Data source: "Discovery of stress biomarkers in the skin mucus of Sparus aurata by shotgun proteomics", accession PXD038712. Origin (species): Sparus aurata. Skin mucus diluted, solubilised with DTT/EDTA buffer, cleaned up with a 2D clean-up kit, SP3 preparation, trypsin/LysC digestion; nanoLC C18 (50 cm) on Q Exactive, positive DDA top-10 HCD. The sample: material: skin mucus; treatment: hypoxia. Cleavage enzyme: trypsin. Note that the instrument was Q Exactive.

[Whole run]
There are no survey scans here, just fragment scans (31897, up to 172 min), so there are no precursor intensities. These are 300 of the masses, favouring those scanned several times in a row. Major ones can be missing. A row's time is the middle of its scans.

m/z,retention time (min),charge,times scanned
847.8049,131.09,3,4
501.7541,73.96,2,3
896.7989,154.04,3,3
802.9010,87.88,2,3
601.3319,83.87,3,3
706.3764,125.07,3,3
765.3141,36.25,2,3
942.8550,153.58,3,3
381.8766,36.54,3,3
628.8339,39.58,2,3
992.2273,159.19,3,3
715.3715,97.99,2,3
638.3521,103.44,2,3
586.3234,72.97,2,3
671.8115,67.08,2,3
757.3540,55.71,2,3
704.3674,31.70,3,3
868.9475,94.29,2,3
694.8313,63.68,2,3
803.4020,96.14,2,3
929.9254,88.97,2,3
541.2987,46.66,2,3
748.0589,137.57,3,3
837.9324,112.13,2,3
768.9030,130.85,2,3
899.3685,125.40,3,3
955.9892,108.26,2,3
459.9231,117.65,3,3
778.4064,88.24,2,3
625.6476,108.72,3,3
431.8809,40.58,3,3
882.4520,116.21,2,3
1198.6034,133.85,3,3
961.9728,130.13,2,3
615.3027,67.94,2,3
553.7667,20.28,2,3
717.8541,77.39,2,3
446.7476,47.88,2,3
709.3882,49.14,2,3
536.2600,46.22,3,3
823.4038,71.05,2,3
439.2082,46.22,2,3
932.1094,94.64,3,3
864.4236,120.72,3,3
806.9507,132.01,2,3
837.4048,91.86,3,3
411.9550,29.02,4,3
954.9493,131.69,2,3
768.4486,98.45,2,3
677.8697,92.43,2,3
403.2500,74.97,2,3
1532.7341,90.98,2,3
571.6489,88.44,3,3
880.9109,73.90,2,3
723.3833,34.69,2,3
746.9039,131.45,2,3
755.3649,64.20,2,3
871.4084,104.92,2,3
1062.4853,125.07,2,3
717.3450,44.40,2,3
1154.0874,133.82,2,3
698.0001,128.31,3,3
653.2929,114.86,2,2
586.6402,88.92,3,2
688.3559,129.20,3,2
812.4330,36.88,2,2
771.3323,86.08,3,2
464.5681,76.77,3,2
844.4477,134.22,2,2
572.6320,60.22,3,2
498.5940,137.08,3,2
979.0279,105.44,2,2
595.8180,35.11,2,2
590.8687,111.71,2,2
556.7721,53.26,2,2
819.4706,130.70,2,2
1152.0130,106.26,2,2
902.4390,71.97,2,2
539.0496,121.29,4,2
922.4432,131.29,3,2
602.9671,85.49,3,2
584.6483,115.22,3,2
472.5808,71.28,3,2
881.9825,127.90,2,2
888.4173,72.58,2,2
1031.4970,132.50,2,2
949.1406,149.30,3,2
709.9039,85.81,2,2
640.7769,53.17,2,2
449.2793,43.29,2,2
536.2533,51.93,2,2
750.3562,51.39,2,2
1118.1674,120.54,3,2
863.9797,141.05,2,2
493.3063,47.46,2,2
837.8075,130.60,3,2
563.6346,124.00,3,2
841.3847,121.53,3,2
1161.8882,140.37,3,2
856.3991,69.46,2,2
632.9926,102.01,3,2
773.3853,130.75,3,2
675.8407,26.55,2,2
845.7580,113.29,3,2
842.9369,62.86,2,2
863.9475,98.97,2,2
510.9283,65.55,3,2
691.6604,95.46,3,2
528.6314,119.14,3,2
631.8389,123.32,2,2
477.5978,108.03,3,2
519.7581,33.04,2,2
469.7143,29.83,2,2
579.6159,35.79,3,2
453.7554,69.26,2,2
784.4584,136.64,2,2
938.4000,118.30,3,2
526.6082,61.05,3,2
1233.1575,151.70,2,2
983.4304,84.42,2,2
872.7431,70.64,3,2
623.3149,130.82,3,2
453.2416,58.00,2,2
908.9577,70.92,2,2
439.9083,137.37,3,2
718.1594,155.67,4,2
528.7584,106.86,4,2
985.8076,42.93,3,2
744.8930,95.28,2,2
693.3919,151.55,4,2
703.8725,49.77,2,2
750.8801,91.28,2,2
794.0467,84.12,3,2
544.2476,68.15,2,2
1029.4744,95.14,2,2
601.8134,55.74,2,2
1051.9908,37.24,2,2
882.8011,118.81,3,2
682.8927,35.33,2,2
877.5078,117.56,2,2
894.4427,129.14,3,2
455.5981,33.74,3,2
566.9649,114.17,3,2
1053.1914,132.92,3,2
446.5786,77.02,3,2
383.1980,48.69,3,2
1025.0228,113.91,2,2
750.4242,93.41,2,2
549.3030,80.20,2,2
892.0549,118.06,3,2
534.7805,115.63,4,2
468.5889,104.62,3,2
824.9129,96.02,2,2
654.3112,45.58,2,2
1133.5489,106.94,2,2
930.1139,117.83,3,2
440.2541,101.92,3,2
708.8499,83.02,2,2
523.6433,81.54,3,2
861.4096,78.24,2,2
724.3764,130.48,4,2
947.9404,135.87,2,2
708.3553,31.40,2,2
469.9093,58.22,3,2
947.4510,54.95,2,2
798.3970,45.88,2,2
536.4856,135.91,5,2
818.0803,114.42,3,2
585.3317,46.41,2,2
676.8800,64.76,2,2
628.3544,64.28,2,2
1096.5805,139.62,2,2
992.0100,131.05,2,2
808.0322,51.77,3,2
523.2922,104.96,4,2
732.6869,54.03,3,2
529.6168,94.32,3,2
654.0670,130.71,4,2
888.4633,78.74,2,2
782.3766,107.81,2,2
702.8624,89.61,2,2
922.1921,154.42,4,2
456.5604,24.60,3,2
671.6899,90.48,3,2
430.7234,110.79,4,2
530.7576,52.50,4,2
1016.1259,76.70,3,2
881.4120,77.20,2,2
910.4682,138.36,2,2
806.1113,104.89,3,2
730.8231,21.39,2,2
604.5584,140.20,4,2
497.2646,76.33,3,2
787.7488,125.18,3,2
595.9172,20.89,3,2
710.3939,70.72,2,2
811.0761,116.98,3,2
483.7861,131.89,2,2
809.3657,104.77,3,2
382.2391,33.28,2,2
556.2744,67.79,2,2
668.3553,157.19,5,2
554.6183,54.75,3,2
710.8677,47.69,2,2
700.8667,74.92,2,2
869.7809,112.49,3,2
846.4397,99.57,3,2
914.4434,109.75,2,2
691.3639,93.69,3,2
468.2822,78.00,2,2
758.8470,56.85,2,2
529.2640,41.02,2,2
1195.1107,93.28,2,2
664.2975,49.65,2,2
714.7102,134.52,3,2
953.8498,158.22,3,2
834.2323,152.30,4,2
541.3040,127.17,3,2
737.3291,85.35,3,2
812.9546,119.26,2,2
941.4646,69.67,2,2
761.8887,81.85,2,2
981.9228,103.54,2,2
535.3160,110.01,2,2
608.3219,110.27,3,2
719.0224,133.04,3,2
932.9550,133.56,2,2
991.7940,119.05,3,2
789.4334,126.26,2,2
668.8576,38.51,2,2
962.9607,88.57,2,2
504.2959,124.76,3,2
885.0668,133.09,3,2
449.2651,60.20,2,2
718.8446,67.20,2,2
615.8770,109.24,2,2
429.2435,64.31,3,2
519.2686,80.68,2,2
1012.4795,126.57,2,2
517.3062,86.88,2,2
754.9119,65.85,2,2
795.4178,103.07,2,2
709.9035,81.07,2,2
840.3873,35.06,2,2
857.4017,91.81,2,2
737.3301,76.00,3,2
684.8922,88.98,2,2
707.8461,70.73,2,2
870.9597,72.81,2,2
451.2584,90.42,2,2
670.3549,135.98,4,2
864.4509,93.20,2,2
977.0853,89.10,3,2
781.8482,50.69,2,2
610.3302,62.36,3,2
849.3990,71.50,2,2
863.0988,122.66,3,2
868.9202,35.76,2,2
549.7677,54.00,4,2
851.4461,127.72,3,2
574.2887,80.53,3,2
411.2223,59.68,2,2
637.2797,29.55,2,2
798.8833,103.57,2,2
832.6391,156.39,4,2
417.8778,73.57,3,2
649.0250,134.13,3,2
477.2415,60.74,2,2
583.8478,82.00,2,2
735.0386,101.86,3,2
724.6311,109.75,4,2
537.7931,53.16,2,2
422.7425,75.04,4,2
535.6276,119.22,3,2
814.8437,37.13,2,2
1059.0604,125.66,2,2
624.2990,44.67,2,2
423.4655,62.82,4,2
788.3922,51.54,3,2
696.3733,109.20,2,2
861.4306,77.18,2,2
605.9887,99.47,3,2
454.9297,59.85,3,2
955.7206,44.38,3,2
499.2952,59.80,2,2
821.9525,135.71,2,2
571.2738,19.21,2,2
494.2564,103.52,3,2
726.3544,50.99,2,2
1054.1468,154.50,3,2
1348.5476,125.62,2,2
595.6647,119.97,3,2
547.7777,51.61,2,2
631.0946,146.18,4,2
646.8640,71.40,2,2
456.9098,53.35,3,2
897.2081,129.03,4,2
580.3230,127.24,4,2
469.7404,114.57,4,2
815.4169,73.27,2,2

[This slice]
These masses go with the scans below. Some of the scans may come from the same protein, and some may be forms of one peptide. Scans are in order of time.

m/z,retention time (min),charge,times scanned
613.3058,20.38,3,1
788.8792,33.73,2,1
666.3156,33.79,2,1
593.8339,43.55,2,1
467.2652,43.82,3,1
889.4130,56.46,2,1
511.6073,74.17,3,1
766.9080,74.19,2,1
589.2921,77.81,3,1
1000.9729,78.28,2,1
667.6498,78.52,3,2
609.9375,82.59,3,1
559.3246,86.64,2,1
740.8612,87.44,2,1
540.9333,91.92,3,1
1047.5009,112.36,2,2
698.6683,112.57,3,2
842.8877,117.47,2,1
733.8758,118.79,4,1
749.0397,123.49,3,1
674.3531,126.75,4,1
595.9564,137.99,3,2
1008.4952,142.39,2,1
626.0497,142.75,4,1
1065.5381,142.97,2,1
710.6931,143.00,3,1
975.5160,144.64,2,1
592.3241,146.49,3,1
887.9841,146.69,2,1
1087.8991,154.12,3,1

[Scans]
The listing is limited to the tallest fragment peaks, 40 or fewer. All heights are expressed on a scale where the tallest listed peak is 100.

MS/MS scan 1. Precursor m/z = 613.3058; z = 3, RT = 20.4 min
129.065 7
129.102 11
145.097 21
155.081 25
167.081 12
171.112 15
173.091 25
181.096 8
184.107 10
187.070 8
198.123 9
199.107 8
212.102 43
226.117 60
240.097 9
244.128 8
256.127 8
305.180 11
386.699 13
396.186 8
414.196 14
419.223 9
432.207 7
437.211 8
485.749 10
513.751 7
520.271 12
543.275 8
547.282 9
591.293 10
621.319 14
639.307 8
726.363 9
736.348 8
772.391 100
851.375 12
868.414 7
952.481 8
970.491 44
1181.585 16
Leading candidate: ATATSPQPNPTPQQNGTK
Reliability: 0.99
Annotated peaks: y1-H2O at 129.102, a2 at 145.097, b2-H2O at 155.081, int. PT-CO at 171.112, b2 at 173.091, int. PT-H2O at 181.096, int. PN-CO at 184.107, int. PT at 199.107, int. PN at 212.102, b3-H2O at 226.117, b3 at 244.128, y3 at 305.180, y7(2+) at 386.699, b5-H2O at 414.196, y4 at 419.223, b5 at 432.207, int. PQPN at 437.211, y9(2+) at 485.749, y5 at 547.282, y11(2+) at 591.293, b7-H2O at 639.307, y7 at 772.391, b9 at 868.414, y9-H2O at 952.481, y9 at 970.491, y11 at 1181.585
Apparently also in the isolation window: KDEVAAADGENDTGSASAK, charge 3, m/z 612.61; its peaks: y6 at 520.271, b5 at 543.275, y7 at 621.319, y8 at 736.348

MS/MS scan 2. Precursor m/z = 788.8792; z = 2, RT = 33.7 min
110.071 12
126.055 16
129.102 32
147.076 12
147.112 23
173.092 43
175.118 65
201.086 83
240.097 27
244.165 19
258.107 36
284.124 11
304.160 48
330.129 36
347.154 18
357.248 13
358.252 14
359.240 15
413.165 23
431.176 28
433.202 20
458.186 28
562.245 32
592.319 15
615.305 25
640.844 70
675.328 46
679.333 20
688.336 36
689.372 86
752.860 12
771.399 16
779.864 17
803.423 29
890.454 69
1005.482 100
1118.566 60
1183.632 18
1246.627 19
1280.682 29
Leading candidate: unassigned

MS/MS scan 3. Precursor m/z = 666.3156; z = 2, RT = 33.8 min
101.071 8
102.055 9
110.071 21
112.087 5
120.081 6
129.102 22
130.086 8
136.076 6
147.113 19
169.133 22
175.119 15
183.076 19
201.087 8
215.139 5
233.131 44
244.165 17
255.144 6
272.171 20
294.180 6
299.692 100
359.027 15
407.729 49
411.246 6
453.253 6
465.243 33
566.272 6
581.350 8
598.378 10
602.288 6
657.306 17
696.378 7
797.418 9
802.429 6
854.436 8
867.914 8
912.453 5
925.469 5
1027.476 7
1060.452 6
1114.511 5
Leading candidate: [+42.0106]-SASDDTDGLRPR
Reliability: 0.99
Annotated peaks: a1 at 102.055, imm. R-NH3 at 112.087, y1 at 175.119, b2-H2O at 183.076, b2 at 201.087, y2-NH3 at 255.144, y2 at 272.171, y7(2+) at 407.729, y3-NH3 at 411.246, y8(2+) at 465.243, y10(2+) at 566.272, y5-NH3 at 581.350, y5 at 598.378, p-H2O(2+) at 657.306, y6-NH3 at 696.378, y7-NH3 at 797.418, y8-NH3 at 912.453, y9-NH3 at 1027.476, b10 at 1060.452, y10-NH3 at 1114.511

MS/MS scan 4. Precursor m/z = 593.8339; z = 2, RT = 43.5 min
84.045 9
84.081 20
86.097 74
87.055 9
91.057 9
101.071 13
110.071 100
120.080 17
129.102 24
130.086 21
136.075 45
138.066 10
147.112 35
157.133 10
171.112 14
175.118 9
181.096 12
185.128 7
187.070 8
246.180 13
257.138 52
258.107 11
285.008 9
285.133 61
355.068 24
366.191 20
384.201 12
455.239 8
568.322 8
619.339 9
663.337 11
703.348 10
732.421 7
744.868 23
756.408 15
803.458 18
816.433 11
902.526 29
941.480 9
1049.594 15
Leading candidate: HFVALSTNAVK
Reliability: 0.99
Annotated peaks: imm. K-NH3 at 84.081, imm. L/I at 86.097, imm. N at 87.055, imm. H at 110.071, imm. F at 120.080, y1-H2O at 129.102, y1-NH3 at 130.086, y1 at 147.112, int. AL-CO at 157.133, int. VA at 171.112, int. AL at 185.128, y2 at 246.180, a2 at 257.138, b2 at 285.133, b3-H2O at 366.191, b3 at 384.201, b4 at 455.239, b5 at 568.322, y6 at 619.339, y7 at 732.421, b7 at 756.408, y8 at 803.458, y9 at 902.526, b9 at 941.480, y10 at 1049.594

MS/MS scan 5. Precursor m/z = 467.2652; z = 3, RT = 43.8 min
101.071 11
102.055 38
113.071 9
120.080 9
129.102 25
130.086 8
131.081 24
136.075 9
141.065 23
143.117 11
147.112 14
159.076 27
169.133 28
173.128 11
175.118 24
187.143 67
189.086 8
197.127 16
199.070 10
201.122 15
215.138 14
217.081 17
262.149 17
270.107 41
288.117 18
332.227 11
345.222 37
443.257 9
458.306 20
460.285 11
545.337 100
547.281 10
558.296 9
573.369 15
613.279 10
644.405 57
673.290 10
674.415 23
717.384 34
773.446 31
Leading candidate: PVVDDSLTLQGKK
Reliability: 0.99
Annotated peaks: imm. Q at 101.071, y1-H2O at 129.102, y1-NH3 at 130.086, y1 at 147.112, a2 at 169.133, b2 at 197.127, y3 at 332.227, y4-NH3 at 443.257, y4 at 460.285, y5 at 573.369, b6 at 613.279, y6 at 674.415

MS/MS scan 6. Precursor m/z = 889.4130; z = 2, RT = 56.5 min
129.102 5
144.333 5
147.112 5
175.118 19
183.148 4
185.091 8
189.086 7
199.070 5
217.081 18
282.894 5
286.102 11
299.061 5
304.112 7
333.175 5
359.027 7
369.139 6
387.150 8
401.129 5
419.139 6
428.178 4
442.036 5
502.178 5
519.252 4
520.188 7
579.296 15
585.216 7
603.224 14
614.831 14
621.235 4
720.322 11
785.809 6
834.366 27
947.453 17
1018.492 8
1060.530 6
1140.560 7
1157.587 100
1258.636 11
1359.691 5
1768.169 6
Leading candidate: DTSDTTPLLNNSTQDR
Reliability: 0.99
Annotated peaks: y1 at 175.118, a2 at 189.086, b2-H2O at 199.070, b2 at 217.081, b3-H2O at 286.102, b3 at 304.112, b4-H2O at 401.129, b4 at 419.139, b5-H2O at 502.178, y4 at 519.252, b5 at 520.188, y10(2+) at 579.296, b6-H2O at 603.224, b6 at 621.235, y6 at 720.322, y7 at 834.366, y8 at 947.453, y9 at 1060.530, y10-NH3 at 1140.560, y10 at 1157.587, y11 at 1258.636, y12 at 1359.691

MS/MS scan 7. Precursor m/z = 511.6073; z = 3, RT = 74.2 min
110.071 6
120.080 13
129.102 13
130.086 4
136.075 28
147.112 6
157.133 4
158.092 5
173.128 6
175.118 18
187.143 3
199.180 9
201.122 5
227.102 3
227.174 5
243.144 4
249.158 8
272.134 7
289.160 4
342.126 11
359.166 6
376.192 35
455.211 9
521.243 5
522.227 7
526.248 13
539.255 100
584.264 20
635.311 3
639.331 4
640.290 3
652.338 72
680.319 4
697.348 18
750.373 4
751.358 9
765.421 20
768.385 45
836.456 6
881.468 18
Leading candidate: KNPEDLAILYSNR
Reliability: 0.99
Annotated peaks: imm. Y at 136.075, y1-NH3 at 158.092, y1 at 175.118, int. IL-CO at 199.180, int. PE at 227.102, int. IL at 227.174, b2 at 243.144, y2-NH3 at 272.134, y2 at 289.160, int. PED at 342.126, y3-NH3 at 359.166, y3 at 376.192, int. PEDL at 455.211, y4-H2O at 521.243, y4-NH3 at 522.227, int. PEDLA at 526.248, y4 at 539.255, b5 at 584.264, y5-NH3 at 635.311, int. PEDLAI at 639.331, y5 at 652.338, b6-NH3 at 680.319, b6 at 697.348, b7-H2O at 750.373, b7-NH3 at 751.358, y6 at 765.421, b7 at 768.385, y7 at 836.456, b8 at 881.468

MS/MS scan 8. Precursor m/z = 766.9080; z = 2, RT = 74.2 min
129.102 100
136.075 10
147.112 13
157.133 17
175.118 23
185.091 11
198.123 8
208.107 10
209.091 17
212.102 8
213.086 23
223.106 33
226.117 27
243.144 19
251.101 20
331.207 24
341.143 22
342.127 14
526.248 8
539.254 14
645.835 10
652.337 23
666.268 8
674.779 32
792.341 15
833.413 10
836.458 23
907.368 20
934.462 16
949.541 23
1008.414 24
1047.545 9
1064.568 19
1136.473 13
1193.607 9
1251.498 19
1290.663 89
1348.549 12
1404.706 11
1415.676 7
The same neutral mass as scan 7, in a different charge state and at about the same time. The peaks in common include that scan's b2, y1, y4, y5 and y7.
Leading candidate: KNPEDLAILYSNR
Reliability: 0.99
Annotated peaks: imm. Y at 136.075, y1 at 175.118, b2-NH3 at 226.117, b2 at 243.144, int. NPE at 341.143, int. PED at 342.127, int. PEDLA at 526.248, y4 at 539.254, y11(2+) at 645.835, y5 at 652.337, y7 at 836.458, y8 at 949.541, y9-NH3 at 1047.545, y9 at 1064.568, y10 at 1193.607, y11 at 1290.663, y12 at 1404.706

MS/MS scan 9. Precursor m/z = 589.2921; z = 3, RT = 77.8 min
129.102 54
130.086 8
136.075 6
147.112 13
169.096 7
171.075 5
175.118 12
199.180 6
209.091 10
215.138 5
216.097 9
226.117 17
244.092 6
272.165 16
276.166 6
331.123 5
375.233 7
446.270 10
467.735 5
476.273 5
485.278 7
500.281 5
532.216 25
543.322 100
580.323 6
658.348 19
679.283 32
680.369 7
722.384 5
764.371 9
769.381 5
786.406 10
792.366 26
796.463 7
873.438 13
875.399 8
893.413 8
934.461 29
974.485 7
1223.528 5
Leading candidate: ERMDFLTSQDPAVTR
Reliability: 0.99
Annotated peaks: int. PA at 169.096, y1 at 175.118, int. LT at 215.138, int. SQ at 216.097, int. QD at 244.092, y5(2+) at 272.165, y2 at 276.166, int. SQD at 331.123, y3 at 375.233, y4 at 446.270, b4 at 532.216, y5 at 543.322, y6 at 658.348, b5 at 679.283, a6 at 764.371, y7-NH3 at 769.381, y7 at 786.406, b6 at 792.366, y8 at 873.438, b7-H2O at 875.399, b7 at 893.413, y9 at 974.485, b10 at 1223.528

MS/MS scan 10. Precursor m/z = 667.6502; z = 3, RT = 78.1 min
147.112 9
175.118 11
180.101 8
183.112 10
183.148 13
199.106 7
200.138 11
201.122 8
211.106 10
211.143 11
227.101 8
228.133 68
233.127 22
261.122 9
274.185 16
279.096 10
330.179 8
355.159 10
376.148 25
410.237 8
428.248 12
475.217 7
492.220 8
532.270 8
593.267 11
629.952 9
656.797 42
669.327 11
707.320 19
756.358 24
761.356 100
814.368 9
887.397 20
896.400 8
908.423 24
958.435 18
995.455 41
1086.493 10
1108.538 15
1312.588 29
Leading candidate: LPYDVTPEQAMSHEEVR
Reliability: 0.99
Annotated peaks: y1 at 175.118, a2 at 183.148, b2 at 211.143, y2 at 274.185, int. PEQ at 355.159, int. PYD at 376.148, int. PYDV at 475.217, y4 at 532.270, y16(3+) at 629.952, y11(2+) at 656.797, y5 at 669.327, y12(2+) at 707.320, y6 at 756.358, y14(2+) at 814.368, y7 at 887.397, y8 at 958.435, y9 at 1086.493, y11 at 1312.588
Apparently also in the isolation window: LNISFPATGC[+57.0215]QK, charge 2, m/z 668.34; its peaks: y1 at 147.112, b2 at 228.133, b4 at 428.248, y4 at 492.220, y5 at 593.267, y7 at 761.356, y8 at 908.423, y9 at 995.455, y10 at 1108.538

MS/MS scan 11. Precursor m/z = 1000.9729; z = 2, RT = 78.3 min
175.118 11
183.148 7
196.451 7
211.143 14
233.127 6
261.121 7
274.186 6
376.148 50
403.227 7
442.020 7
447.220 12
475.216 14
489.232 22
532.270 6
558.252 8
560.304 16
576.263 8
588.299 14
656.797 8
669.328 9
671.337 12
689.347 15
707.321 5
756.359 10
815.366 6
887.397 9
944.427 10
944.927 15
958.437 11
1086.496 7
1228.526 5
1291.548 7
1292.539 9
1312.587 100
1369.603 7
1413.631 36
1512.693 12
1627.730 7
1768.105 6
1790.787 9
Same neutral mass as scan 10, at another charge and at about the same time. Shared peaks include that scan's y5, y6, y7, y8, y9, y11, y11(2+) and y12(2+).
Leading candidate: LPYDVTPEQAMSHEEVR
Reliability: 0.99
Annotated peaks: y1 at 175.118, a2 at 183.148, b2 at 211.143, int. PY-CO at 233.127, int. PY at 261.121, y2 at 274.186, int. PYD at 376.148, y3 at 403.227, int. PYDV at 475.216, b4 at 489.232, y4 at 532.270, a5 at 560.304, int. PYDVT at 576.263, b5 at 588.299, y11(2+) at 656.797, y5 at 669.328, b6-H2O at 671.337, b6 at 689.347, y12(2+) at 707.321, y6 at 756.359, y7 at 887.397, y16(2+) at 944.427, y16(2+) iso1 at 944.927, y8 at 958.437, y9 at 1086.496, y11 at 1312.587, y12 at 1413.631, y13 at 1512.693, y14 at 1627.730, y15 at 1790.787

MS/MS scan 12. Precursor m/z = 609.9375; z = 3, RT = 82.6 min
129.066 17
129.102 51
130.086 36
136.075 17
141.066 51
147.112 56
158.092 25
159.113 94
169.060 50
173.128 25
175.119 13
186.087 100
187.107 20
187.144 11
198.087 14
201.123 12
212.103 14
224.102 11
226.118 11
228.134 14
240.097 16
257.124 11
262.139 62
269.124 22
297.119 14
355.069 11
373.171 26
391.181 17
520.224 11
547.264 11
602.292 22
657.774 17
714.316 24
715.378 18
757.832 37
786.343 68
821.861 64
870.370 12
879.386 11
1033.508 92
Leading candidate: ANAGSLNMRDMFEEDK
Reliability: 0.99
Annotated peaks: int. AG at 129.066, y1-H2O at 129.102, y1-NH3 at 130.086, y1 at 147.112, a2 at 158.092, b2-NH3 at 169.060, int. SL-CO at 173.128, b2 at 186.087, int. SL at 201.123, int. LN at 228.134, b3-NH3 at 240.097, b3 at 257.124, y2 at 262.139, b4-NH3 at 297.119, y3-H2O at 373.171, y3 at 391.181, y4 at 520.224, y10(2+) at 657.774, y11(2+) at 714.316, y12(2+) at 757.832, y13(2+) at 786.343, y14(2+) at 821.861, y15-NH3(2+) at 870.370

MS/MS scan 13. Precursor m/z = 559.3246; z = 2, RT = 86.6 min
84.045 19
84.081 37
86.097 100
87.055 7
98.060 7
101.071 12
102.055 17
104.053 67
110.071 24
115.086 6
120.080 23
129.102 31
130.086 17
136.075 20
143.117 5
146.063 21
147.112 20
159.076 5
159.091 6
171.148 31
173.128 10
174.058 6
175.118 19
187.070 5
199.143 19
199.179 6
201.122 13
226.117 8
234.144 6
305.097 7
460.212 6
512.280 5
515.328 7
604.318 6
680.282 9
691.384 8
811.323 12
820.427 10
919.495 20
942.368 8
Leading candidate: VVVEQLFQR
Reliability: 0.99
Annotated peaks: imm. E-H2O at 84.045, imm. L/I at 86.097, imm. Q at 101.071, imm. E at 102.055, imm. F at 120.080, a2 at 171.148, y1 at 175.118, b2 at 199.143, y5 at 691.384, y6 at 820.427, y7 at 919.495

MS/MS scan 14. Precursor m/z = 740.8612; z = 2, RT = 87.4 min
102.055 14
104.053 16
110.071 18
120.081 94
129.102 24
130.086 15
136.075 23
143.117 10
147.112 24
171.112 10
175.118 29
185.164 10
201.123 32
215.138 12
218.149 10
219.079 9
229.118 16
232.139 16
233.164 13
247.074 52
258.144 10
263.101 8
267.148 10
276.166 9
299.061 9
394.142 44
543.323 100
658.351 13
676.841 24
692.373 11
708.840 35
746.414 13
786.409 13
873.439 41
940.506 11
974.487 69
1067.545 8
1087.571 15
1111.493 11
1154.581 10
Compared with scan 9, the neutral mass is about 285.15 Da lighter. The peaks in common include scan 9's y1, y2, y5, y6, y7, y8 and y9. Moved by the same mass: that scan's b4 to 247.074 (b2 here), b5 to 394.142 (b3 here).
Leading candidate: MDFLTSQDPAVTR
Reliability: 0.99
Annotated peaks: imm. M at 104.053, imm. F at 120.081, int. AV-CO at 143.117, int. AV at 171.112, y1 at 175.118, int. VT at 201.123, int. LT at 215.138, a2 at 219.079, b2 at 247.074, int. DF at 263.101, y2 at 276.166, b3 at 394.142, y5 at 543.323, y6 at 658.351, y7 at 786.409, y8 at 873.439, y9 at 974.487, y10 at 1087.571

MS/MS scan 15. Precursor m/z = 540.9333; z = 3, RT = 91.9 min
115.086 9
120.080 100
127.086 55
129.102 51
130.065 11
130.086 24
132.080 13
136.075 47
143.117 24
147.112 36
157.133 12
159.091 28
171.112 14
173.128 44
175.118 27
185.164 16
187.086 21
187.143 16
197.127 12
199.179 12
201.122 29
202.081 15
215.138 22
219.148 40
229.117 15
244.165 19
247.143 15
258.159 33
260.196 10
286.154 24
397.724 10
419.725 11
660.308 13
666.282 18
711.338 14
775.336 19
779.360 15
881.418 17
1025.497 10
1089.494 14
Leading candidate: VWFVSNIDGTHM[+15.9949]AK
Reliability: 0.90
Annotated peaks: imm. F at 120.080, y1-H2O at 129.102, y1-NH3 at 130.086, y1 at 147.112, imm. W at 159.091, y2-NH3 at 201.122, a2 at 258.159, b2 at 286.154, y6 at 660.308, y7-CH4SO at 711.338, y7 at 775.336, y10-CH4SO at 1025.497, y10 at 1089.494

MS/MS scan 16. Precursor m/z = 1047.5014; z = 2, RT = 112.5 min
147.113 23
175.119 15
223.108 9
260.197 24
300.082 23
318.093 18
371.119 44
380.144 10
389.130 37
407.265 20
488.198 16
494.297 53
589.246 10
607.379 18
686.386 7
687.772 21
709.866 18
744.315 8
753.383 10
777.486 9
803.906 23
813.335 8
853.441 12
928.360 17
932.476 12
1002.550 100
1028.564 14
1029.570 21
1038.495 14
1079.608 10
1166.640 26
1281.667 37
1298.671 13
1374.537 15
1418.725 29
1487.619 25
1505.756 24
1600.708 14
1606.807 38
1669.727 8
Leading candidate: DDSAVTSHDSSTNGLISFLK
Reliability: 0.99
Annotated peaks: y1 at 147.113, y2 at 260.197, b3-H2O at 300.082, b3 at 318.093, b4-H2O at 371.119, b4 at 389.130, y3 at 407.265, b5 at 488.198, y4 at 494.297, b6 at 589.246, y5 at 607.379, b14(2+) at 687.772, y13(2+) at 709.866, b15(2+) at 744.315, y14(2+) at 753.383, y7 at 777.486, y15(2+) at 803.906, b8 at 813.335, y16(2+) at 853.441, b9 at 928.360, y18(2+) at 932.476, p-H2O(2+) at 1038.495, y10 at 1079.608, y11 at 1166.640, y12 at 1281.667, b14 at 1374.537, y13 at 1418.725, b15 at 1487.619, y14 at 1505.756, b16 at 1600.708, y15 at 1606.807, b17-H2O at 1669.727

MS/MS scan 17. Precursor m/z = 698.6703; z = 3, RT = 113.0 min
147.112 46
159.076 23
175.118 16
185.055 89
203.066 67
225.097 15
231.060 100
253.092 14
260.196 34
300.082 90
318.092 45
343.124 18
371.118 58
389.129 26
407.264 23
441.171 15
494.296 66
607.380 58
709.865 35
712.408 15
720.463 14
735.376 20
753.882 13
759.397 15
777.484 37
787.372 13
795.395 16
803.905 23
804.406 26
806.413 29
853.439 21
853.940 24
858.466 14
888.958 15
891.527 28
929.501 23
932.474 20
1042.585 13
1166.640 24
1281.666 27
Same neutral mass as scan 16, at another charge and at about the same time. Shared peaks include scan 16's y5, y7, y11, y12, y13(2+), y15(2+), y16(2+) and y18(2+).
Leading candidate: DDSAVTSHDSSTNGLISFLK
Reliability: 0.99
Annotated peaks: y1 at 147.112, int. SA at 159.076, a2 at 203.066, int. SH at 225.097, b2 at 231.060, int. HD at 253.092, y2 at 260.196, b3-H2O at 300.082, b3 at 318.092, b4-H2O at 371.118, b4 at 389.129, y3 at 407.264, int. TSHD at 441.171, y4 at 494.296, y5 at 607.380, y13(2+) at 709.865, y6 at 720.463, y7 at 777.484, y15-NH3(2+) at 795.395, y15(2+) at 803.905, y15(2+) iso1 at 804.406, y16(2+) at 853.439, y16(2+) iso1 at 853.940, y17(2+) at 888.958, y8 at 891.527, y18(2+) at 932.474, y11 at 1166.640, y12 at 1281.666

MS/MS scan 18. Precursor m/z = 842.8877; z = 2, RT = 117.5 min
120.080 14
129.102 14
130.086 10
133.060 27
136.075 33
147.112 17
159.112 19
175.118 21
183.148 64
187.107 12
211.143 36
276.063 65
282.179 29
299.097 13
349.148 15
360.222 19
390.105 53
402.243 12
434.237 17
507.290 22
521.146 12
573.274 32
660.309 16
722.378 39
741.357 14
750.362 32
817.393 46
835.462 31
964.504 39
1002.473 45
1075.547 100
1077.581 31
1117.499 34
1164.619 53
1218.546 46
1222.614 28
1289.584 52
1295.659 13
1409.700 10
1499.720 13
Leading candidate: DC[+57.0215]NMSLELSQFNVK
Reliability: 0.99
Annotated peaks: imm. F at 120.080, y1-H2O at 129.102, y1-NH3 at 130.086, y1 at 147.112, b2 at 276.063, y3 at 360.222, b3 at 390.105, y4 at 507.290, b4 at 521.146, y6 at 722.378, y7 at 835.462, y8 at 964.504, y9 at 1077.581, y10 at 1164.619, y11 at 1295.659, y12 at 1409.700
Apparently also in the isolation window: GAYGLFPANYVEVRQ, charge 2, m/z 842.43; its peaks: b4 at 349.148, y3 at 402.243, y9 at 1075.547, y10 at 1222.614

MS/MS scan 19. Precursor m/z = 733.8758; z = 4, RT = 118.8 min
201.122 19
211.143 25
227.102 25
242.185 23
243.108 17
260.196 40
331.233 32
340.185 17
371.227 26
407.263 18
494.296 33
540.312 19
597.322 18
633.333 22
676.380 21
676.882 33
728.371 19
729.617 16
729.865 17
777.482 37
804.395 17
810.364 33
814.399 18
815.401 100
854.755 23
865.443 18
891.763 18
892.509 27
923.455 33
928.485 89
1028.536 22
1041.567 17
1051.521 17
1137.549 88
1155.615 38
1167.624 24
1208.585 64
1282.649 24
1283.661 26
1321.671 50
Relative to scan 17, the neutral mass is about 838.49 Da heavier. Shared peaks include that scan's y2, y3, y4 and y7.
Leading candidate: KIEPELKDDSAVTSHDSSTN[+0.9840]GLISFLK
Reliability: 0.90
Annotated peaks: b2 at 242.185, y2 at 260.196, int. IEP at 340.185, b3 at 371.227, y3 at 407.263, y4 at 494.296, b5 at 597.322, p-NH3(4+) at 729.617, p-NH3(4+) iso1 at 729.865, y7 at 777.482, y15(2+) at 804.395, y24(3+) at 854.755, b25(3+) at 891.763, y8 at 892.509, b9-NH3 at 1051.521, y11 at 1167.624, y12 at 1282.649, y12 iso1 at 1283.661

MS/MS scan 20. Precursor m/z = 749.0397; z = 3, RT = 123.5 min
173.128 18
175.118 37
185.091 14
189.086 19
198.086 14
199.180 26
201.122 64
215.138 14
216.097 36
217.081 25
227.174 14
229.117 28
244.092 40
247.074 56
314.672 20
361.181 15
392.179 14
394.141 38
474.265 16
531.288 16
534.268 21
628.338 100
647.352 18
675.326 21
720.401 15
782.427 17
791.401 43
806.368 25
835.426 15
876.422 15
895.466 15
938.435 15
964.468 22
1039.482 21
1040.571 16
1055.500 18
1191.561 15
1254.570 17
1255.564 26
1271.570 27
Leading candidate: MDFLTSQDPAVTR[+0.9840]IQAHWK
Reliability: 0.40
Annotated peaks: b2 at 247.074, b3 at 394.141, y6 at 782.427, y8 at 1040.571

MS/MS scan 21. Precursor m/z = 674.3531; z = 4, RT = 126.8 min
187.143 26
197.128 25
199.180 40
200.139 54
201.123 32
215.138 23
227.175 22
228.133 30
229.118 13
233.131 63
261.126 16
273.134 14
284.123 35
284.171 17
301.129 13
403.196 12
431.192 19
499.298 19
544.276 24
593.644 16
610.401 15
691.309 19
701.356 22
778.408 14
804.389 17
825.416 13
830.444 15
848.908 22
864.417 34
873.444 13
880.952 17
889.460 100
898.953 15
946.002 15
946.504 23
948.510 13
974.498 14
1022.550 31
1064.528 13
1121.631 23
Leading candidate: M[+15.9949]IPADFLIPAQSQHPIRDNLHHK
Reliability: 0.60
Annotated peaks: b2-CH4SO at 197.128, a2 at 233.131, b2 at 261.126, int. PAD at 284.123, y2 at 284.171, int. PADF at 431.192, int. PADFL at 544.276, b6 at 691.309, b7 at 804.389, y15-NH3(2+) at 880.952, y15(2+) at 889.460, y16(2+) at 946.002, y16(2+) iso1 at 946.504

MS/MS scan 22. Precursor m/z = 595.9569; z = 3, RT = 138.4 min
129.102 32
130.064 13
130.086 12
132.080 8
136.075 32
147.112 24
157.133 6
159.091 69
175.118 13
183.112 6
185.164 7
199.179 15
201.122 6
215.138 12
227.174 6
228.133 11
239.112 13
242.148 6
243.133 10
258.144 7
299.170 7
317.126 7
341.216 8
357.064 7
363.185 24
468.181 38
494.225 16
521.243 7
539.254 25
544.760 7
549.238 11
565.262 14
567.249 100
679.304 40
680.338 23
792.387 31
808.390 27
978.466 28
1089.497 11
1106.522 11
Leading candidate: HTDNVIQWLNAMSEK
Reliability: 0.99
Annotated peaks: y1-H2O at 129.102, y1-NH3 at 130.086, y1 at 147.112, imm. W at 159.091, int. LN at 228.133, b2 at 239.112, int. IQ at 242.148, y2-H2O at 258.144, int. LNA at 299.170, int. NAM at 317.126, int. VIQ at 341.216, y3 at 363.185, b4 at 468.181, y4 at 494.225, a5 at 539.254, y9-H2O(2+) at 544.760, b5-H2O at 549.238, y5 at 565.262, b5 at 567.249, y6 at 679.304, b6 at 680.338, y7 at 792.387, b7 at 808.390, y8 at 978.466, y9-NH3 at 1089.497, y9 at 1106.522

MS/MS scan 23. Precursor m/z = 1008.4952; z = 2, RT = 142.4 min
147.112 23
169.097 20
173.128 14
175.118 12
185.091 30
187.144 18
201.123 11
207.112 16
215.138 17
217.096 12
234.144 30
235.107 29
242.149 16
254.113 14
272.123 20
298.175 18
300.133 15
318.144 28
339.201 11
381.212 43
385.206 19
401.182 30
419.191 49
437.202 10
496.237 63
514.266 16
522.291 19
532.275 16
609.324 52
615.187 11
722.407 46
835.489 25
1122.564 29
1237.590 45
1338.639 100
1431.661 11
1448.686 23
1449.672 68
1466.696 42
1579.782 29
Leading candidate: FSTTLQTDDGDILLDFSK
Reliability: 0.99
Annotated peaks: y1 at 147.112, int. TL-CO at 187.144, a2 at 207.112, int. TL at 215.138, b2-H2O at 217.096, y2 at 234.144, b2 at 235.107, int. LQ at 242.149, b3-H2O at 318.144, y3 at 381.212, b4-H2O at 419.191, b4 at 437.202, y4 at 496.237, b5-H2O at 532.275, y5 at 609.324, y6 at 722.407, y7 at 835.489, y10 at 1122.564, y11 at 1237.590, y12 at 1338.639, y13-H2O at 1448.686, y13-NH3 at 1449.672, y13 at 1466.696, y14 at 1579.782

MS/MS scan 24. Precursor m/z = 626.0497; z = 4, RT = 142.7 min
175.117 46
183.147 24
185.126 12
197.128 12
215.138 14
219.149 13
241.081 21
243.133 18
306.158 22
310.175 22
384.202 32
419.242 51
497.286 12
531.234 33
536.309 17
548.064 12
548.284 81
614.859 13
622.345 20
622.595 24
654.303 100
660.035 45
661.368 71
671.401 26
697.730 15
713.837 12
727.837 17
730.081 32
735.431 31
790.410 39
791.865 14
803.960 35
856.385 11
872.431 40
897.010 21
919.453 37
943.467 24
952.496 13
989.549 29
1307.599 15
Leading candidate: FVHLLDHSDQDFQEELELMR
Reliability: 0.99
Annotated peaks: y1 at 175.117, int. EL-CO at 215.138, a2 at 219.149, int. EL at 243.133, y2 at 306.158, b3 at 384.202, y3 at 419.242, b4 at 497.286, y4 at 548.284, b11(2+) at 654.303, y5 at 661.368, b12(2+) at 727.837, y6 at 790.410, b13(2+) at 791.865, b14(2+) at 856.385, y7 at 919.453, b11 at 1307.599

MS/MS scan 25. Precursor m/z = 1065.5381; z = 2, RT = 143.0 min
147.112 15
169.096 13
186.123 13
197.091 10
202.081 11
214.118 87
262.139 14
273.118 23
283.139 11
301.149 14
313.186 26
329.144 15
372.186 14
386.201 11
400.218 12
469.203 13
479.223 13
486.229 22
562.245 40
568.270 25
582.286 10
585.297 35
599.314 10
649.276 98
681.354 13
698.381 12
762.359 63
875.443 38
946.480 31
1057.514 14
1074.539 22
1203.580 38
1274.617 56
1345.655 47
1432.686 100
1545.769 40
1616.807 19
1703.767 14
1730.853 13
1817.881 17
Leading candidate: VNVSNALSAAEQALLSGNEDK
Reliability: 0.99
Annotated peaks: y1 at 147.112, a2 at 186.123, b2-NH3 at 197.091, int. SN at 202.081, b2 at 214.118, y2 at 262.139, int. SNA at 273.118, int. NVS-H2O at 283.139, int. NVS at 301.149, b3 at 313.186, int. AEQ at 329.144, int. VSNA at 372.186, int. SNAL at 386.201, b4 at 400.218, y5 at 562.245, b6-NH3 at 568.270, b6 at 585.297, y6 at 649.276, b7-NH3 at 681.354, b7 at 698.381, y7 at 762.359, y8 at 875.443, y9 at 946.480, y10-NH3 at 1057.514, y10 at 1074.539, y11 at 1203.580, y12 at 1274.617, y13 at 1345.655, y14 at 1432.686, y15 at 1545.769, y16 at 1616.807, y17 at 1730.853, y18 at 1817.881

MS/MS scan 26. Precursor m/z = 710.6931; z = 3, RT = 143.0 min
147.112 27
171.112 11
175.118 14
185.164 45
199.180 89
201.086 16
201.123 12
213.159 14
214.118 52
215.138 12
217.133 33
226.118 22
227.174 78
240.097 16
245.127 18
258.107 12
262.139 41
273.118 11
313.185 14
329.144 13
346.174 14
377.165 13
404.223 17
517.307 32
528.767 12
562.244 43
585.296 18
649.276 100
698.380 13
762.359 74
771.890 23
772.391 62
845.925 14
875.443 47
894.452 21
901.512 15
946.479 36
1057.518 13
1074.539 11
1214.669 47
Same neutral mass as scan 25, at another charge and at about the same time. The peaks in common include that scan's y1, y2, y5, y6, y7, y8, y9 and y10.
Leading candidate: VNVSNALSAAEQALLSGNEDK
Reliability: 0.99
Annotated peaks: y1 at 147.112, int. LL-CO at 199.180, int. AE at 201.086, int. LS at 201.123, b2 at 214.118, int. LL at 227.174, int. EQ-H2O at 240.097, int. EQ at 258.107, y2 at 262.139, int. SNA at 273.118, b3 at 313.185, int. AEQ at 329.144, y10-H2O(2+) at 528.767, y5 at 562.244, b6 at 585.296, y6 at 649.276, b7 at 698.380, y7 at 762.359, y8 at 875.443, y9 at 946.479, y10-NH3 at 1057.518, y10 at 1074.539

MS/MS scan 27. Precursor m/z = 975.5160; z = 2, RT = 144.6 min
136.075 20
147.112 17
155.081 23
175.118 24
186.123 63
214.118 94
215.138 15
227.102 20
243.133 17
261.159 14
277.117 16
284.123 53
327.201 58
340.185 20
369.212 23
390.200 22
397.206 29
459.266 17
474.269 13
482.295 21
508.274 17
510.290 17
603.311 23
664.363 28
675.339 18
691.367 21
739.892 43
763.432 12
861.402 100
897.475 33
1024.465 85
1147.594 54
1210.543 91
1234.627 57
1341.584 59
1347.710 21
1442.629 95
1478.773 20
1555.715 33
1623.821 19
Leading candidate: NVIFEISPSEAVGVFDVK
Reliability: 0.99
Annotated peaks: y1 at 147.112, a2 at 186.123, b2 at 214.118, b3 at 327.201, int. IFE at 390.200, b4 at 474.269, y4 at 508.274, b5 at 603.311, y6 at 664.363, y7 at 763.432, y11 at 1147.594, y12 at 1234.627, y13 at 1347.710, y15 at 1623.821
Apparently also in the isolation window: GPELLTM[+15.9949]WFGESEANVR, charge 2, m/z 976.46; its peaks: b2 at 155.081, y1 at 175.118, b3 at 284.123, b4 at 397.206, y4 at 459.266, b5 at 510.290, y6 at 675.339, y8 at 861.402, y11 at 1341.584, y12 at 1442.629, y13 at 1555.715

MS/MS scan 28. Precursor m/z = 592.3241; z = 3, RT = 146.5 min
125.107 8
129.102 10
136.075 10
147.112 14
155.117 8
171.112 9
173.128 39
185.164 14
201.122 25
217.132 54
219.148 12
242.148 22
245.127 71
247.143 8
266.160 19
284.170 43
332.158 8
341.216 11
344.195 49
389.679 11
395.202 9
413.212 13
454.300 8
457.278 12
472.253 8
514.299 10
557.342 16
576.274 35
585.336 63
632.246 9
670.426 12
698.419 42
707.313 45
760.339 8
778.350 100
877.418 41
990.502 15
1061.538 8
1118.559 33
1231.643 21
Leading candidate: LSPFVLGALVAMYEHK
Reliability: 0.99
Annotated peaks: y1-H2O at 129.102, imm. Y at 136.075, y1 at 147.112, int. LG at 171.112, a2 at 173.128, b2 at 201.122, int. PF-CO at 217.132, int. FV-CO at 219.148, int. LGA at 242.148, int. PF at 245.127, int. FV at 247.143, y2-H2O at 266.160, y2 at 284.170, int. SPF at 332.158, int. VLGA at 341.216, int. PFV at 344.195, y6(2+) at 389.679, y3-H2O at 395.202, y3 at 413.212, int. PFVL at 457.278, int. PFVLG at 514.299, y4 at 576.274, int. PFVLGA at 585.336, y5 at 707.313, y6-H2O at 760.339, y6 at 778.350, y7 at 877.418, y8 at 990.502, y9 at 1061.538, y10 at 1118.559, y11 at 1231.643

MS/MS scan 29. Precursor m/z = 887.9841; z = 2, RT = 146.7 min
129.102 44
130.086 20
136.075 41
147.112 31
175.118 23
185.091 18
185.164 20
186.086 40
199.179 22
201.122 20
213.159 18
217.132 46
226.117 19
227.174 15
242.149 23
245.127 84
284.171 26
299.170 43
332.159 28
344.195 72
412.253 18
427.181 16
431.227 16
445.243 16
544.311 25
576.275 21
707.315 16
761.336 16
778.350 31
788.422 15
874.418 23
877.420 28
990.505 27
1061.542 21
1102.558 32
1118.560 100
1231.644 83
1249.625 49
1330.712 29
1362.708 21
Same neutral mass as scan 28, in a different charge state and at about the same time. Recurring here: that scan's y4, y5, y6, y7, y8, y9, y10 and y11.
Leading candidate: LSPFVLGALVAMYEHK
Reliability: 0.99
Annotated peaks: y1-H2O at 129.102, y1-NH3 at 130.086, imm. Y at 136.075, y1 at 147.112, int. SP at 185.091, int. VL-CO at 185.164, b2 at 201.122, int. VL at 213.159, int. PF-CO at 217.132, int. LGA at 242.149, int. PF at 245.127, y2 at 284.171, int. SPF at 332.159, int. PFV at 344.195, int. SPFV at 431.227, b4 at 445.243, b5 at 544.311, y4 at 576.275, y5 at 707.315, y6 at 778.350, y7 at 877.420, y8 at 990.505, y9 at 1061.542, y10 at 1118.560, y11 at 1231.644, y12 at 1330.712

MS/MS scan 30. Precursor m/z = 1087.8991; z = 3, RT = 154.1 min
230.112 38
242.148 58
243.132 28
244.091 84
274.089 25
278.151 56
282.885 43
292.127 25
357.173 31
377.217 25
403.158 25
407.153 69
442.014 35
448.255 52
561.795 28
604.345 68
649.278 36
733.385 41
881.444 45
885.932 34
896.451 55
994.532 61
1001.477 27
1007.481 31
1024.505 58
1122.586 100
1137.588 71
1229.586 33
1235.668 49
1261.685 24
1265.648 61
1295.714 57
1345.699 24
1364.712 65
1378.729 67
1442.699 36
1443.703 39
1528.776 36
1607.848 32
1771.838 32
Leading candidate: LMGVHLETLQLEYQDLLQLQYEGVAVMK
Reliability: 0.99
Annotated peaks: int. LQ at 242.148, int. LE at 243.132, int. QD at 244.091, y2 at 278.151, int. YQ at 292.127, int. QDL at 357.173, y3 at 377.217, int. YQD at 407.153, y4 at 448.255, b10(2+) at 561.795, y6 at 604.345, y7 at 733.385, b8 at 881.444, b15(2+) at 885.932, y8 at 896.451, b9 at 994.532, y9-NH3 at 1007.481, y9 at 1024.505, b10 at 1122.586, y10 at 1137.588, b11 at 1235.668, y11 at 1265.648, b12 at 1364.712, y12 at 1378.729

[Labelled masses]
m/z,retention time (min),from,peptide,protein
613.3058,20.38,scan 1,ATATSPQPNPTPQQNGTK,tomm34
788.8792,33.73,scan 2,no label,-
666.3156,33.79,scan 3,[+42.0106]-SASDDTDGLRPR,IQGAP1
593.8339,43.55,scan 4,HFVALSTNAVK,GPI
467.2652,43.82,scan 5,PVVDDSLTLQGKK,IQGAP1
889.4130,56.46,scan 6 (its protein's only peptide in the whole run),DTSDTTPLLNNSTQDR,GOSR1 (rests on one peptide)
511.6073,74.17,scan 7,KNPEDLAILYSNR,tomm34
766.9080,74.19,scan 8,KNPEDLAILYSNR,tomm34
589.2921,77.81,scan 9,ERMDFLTSQDPAVTR,IQGAP1
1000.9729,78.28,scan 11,LPYDVTPEQAMSHEEVR,IQGAP1
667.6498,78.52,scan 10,LPYDVTPEQAMSHEEVR,IQGAP1
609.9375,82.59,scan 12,ANAGSLNMRDMFEEDK,GPI
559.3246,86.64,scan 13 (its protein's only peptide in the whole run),VVVEQLFQR,NUP107 (rests on one peptide)
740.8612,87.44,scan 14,MDFLTSQDPAVTR,IQGAP1
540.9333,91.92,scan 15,VWFVSNIDGTHM[+15.9949]AK,GPI
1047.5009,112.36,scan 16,DDSAVTSHDSSTNGLISFLK,GPI
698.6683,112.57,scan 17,DDSAVTSHDSSTNGLISFLK,GPI
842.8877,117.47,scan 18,DC[+57.0215]NMSLELSQFNVK,tomm34
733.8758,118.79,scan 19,KIEPELKDDSAVTSHDSSTN[+0.9840]GLISFLK,GPI
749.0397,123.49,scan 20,MDFLTSQDPAVTR[+0.9840]IQAHWK (only a guess),"IQGAP1, if the peptide is right"
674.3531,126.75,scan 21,M[+15.9949]IPADFLIPAQSQHPIRDNLHHK (uncertain),"GPI, if the peptide is right"
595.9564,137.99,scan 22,HTDNVIQWLNAMSEK,IQGAP1
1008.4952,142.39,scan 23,FSTTLQTDDGDILLDFSK,GPI
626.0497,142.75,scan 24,FVHLLDHSDQDFQEELELMR,IQGAP1
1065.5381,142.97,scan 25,VNVSNALSAAEQALLSGNEDK,IQGAP1
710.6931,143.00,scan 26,VNVSNALSAAEQALLSGNEDK,IQGAP1
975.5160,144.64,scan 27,NVIFEISPSEAVGVFDVK,IQGAP1
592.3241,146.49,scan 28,LSPFVLGALVAMYEHK,GPI
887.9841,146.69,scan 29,LSPFVLGALVAMYEHK,GPI
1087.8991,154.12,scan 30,LMGVHLETLQLEYQDLLQLQYEGVAVMK,IQGAP1

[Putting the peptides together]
- Scans 1, 7, 8 and 18: 3 peptides of Translocase of outer mitochondrial membrane 34 (tomm34, A0A671URR4). These scans cover residues 52-64, 80-93 and 169-186 of its 316 residues.
- Scans 3, 5, 9, 10, 11, 14, 22, 24, 25, 26, 27 and 30: 10 peptides of IQ motif containing GTPase activating protein 1 (IQGAP1, A0A671W1W4). These scans cover residues 2-13, 110-124, 302-322, 764-778, 869-888, 1109-1125, 1440-1452, 1583-1600 and 1603-1630 of its 1653 residues. Scan 20 may belong here too.
- Scans 4, 12, 15, 16, 17, 19, 23, 28 and 29: 7 peptides of Glucose-6-phosphate isomerase (GPI, A0A671TGH4). These scans cover residues 18-33, 39-56, 178-191, 239-249, 485-500 and 527-553 of its 557 residues. Scan 21 may belong here too.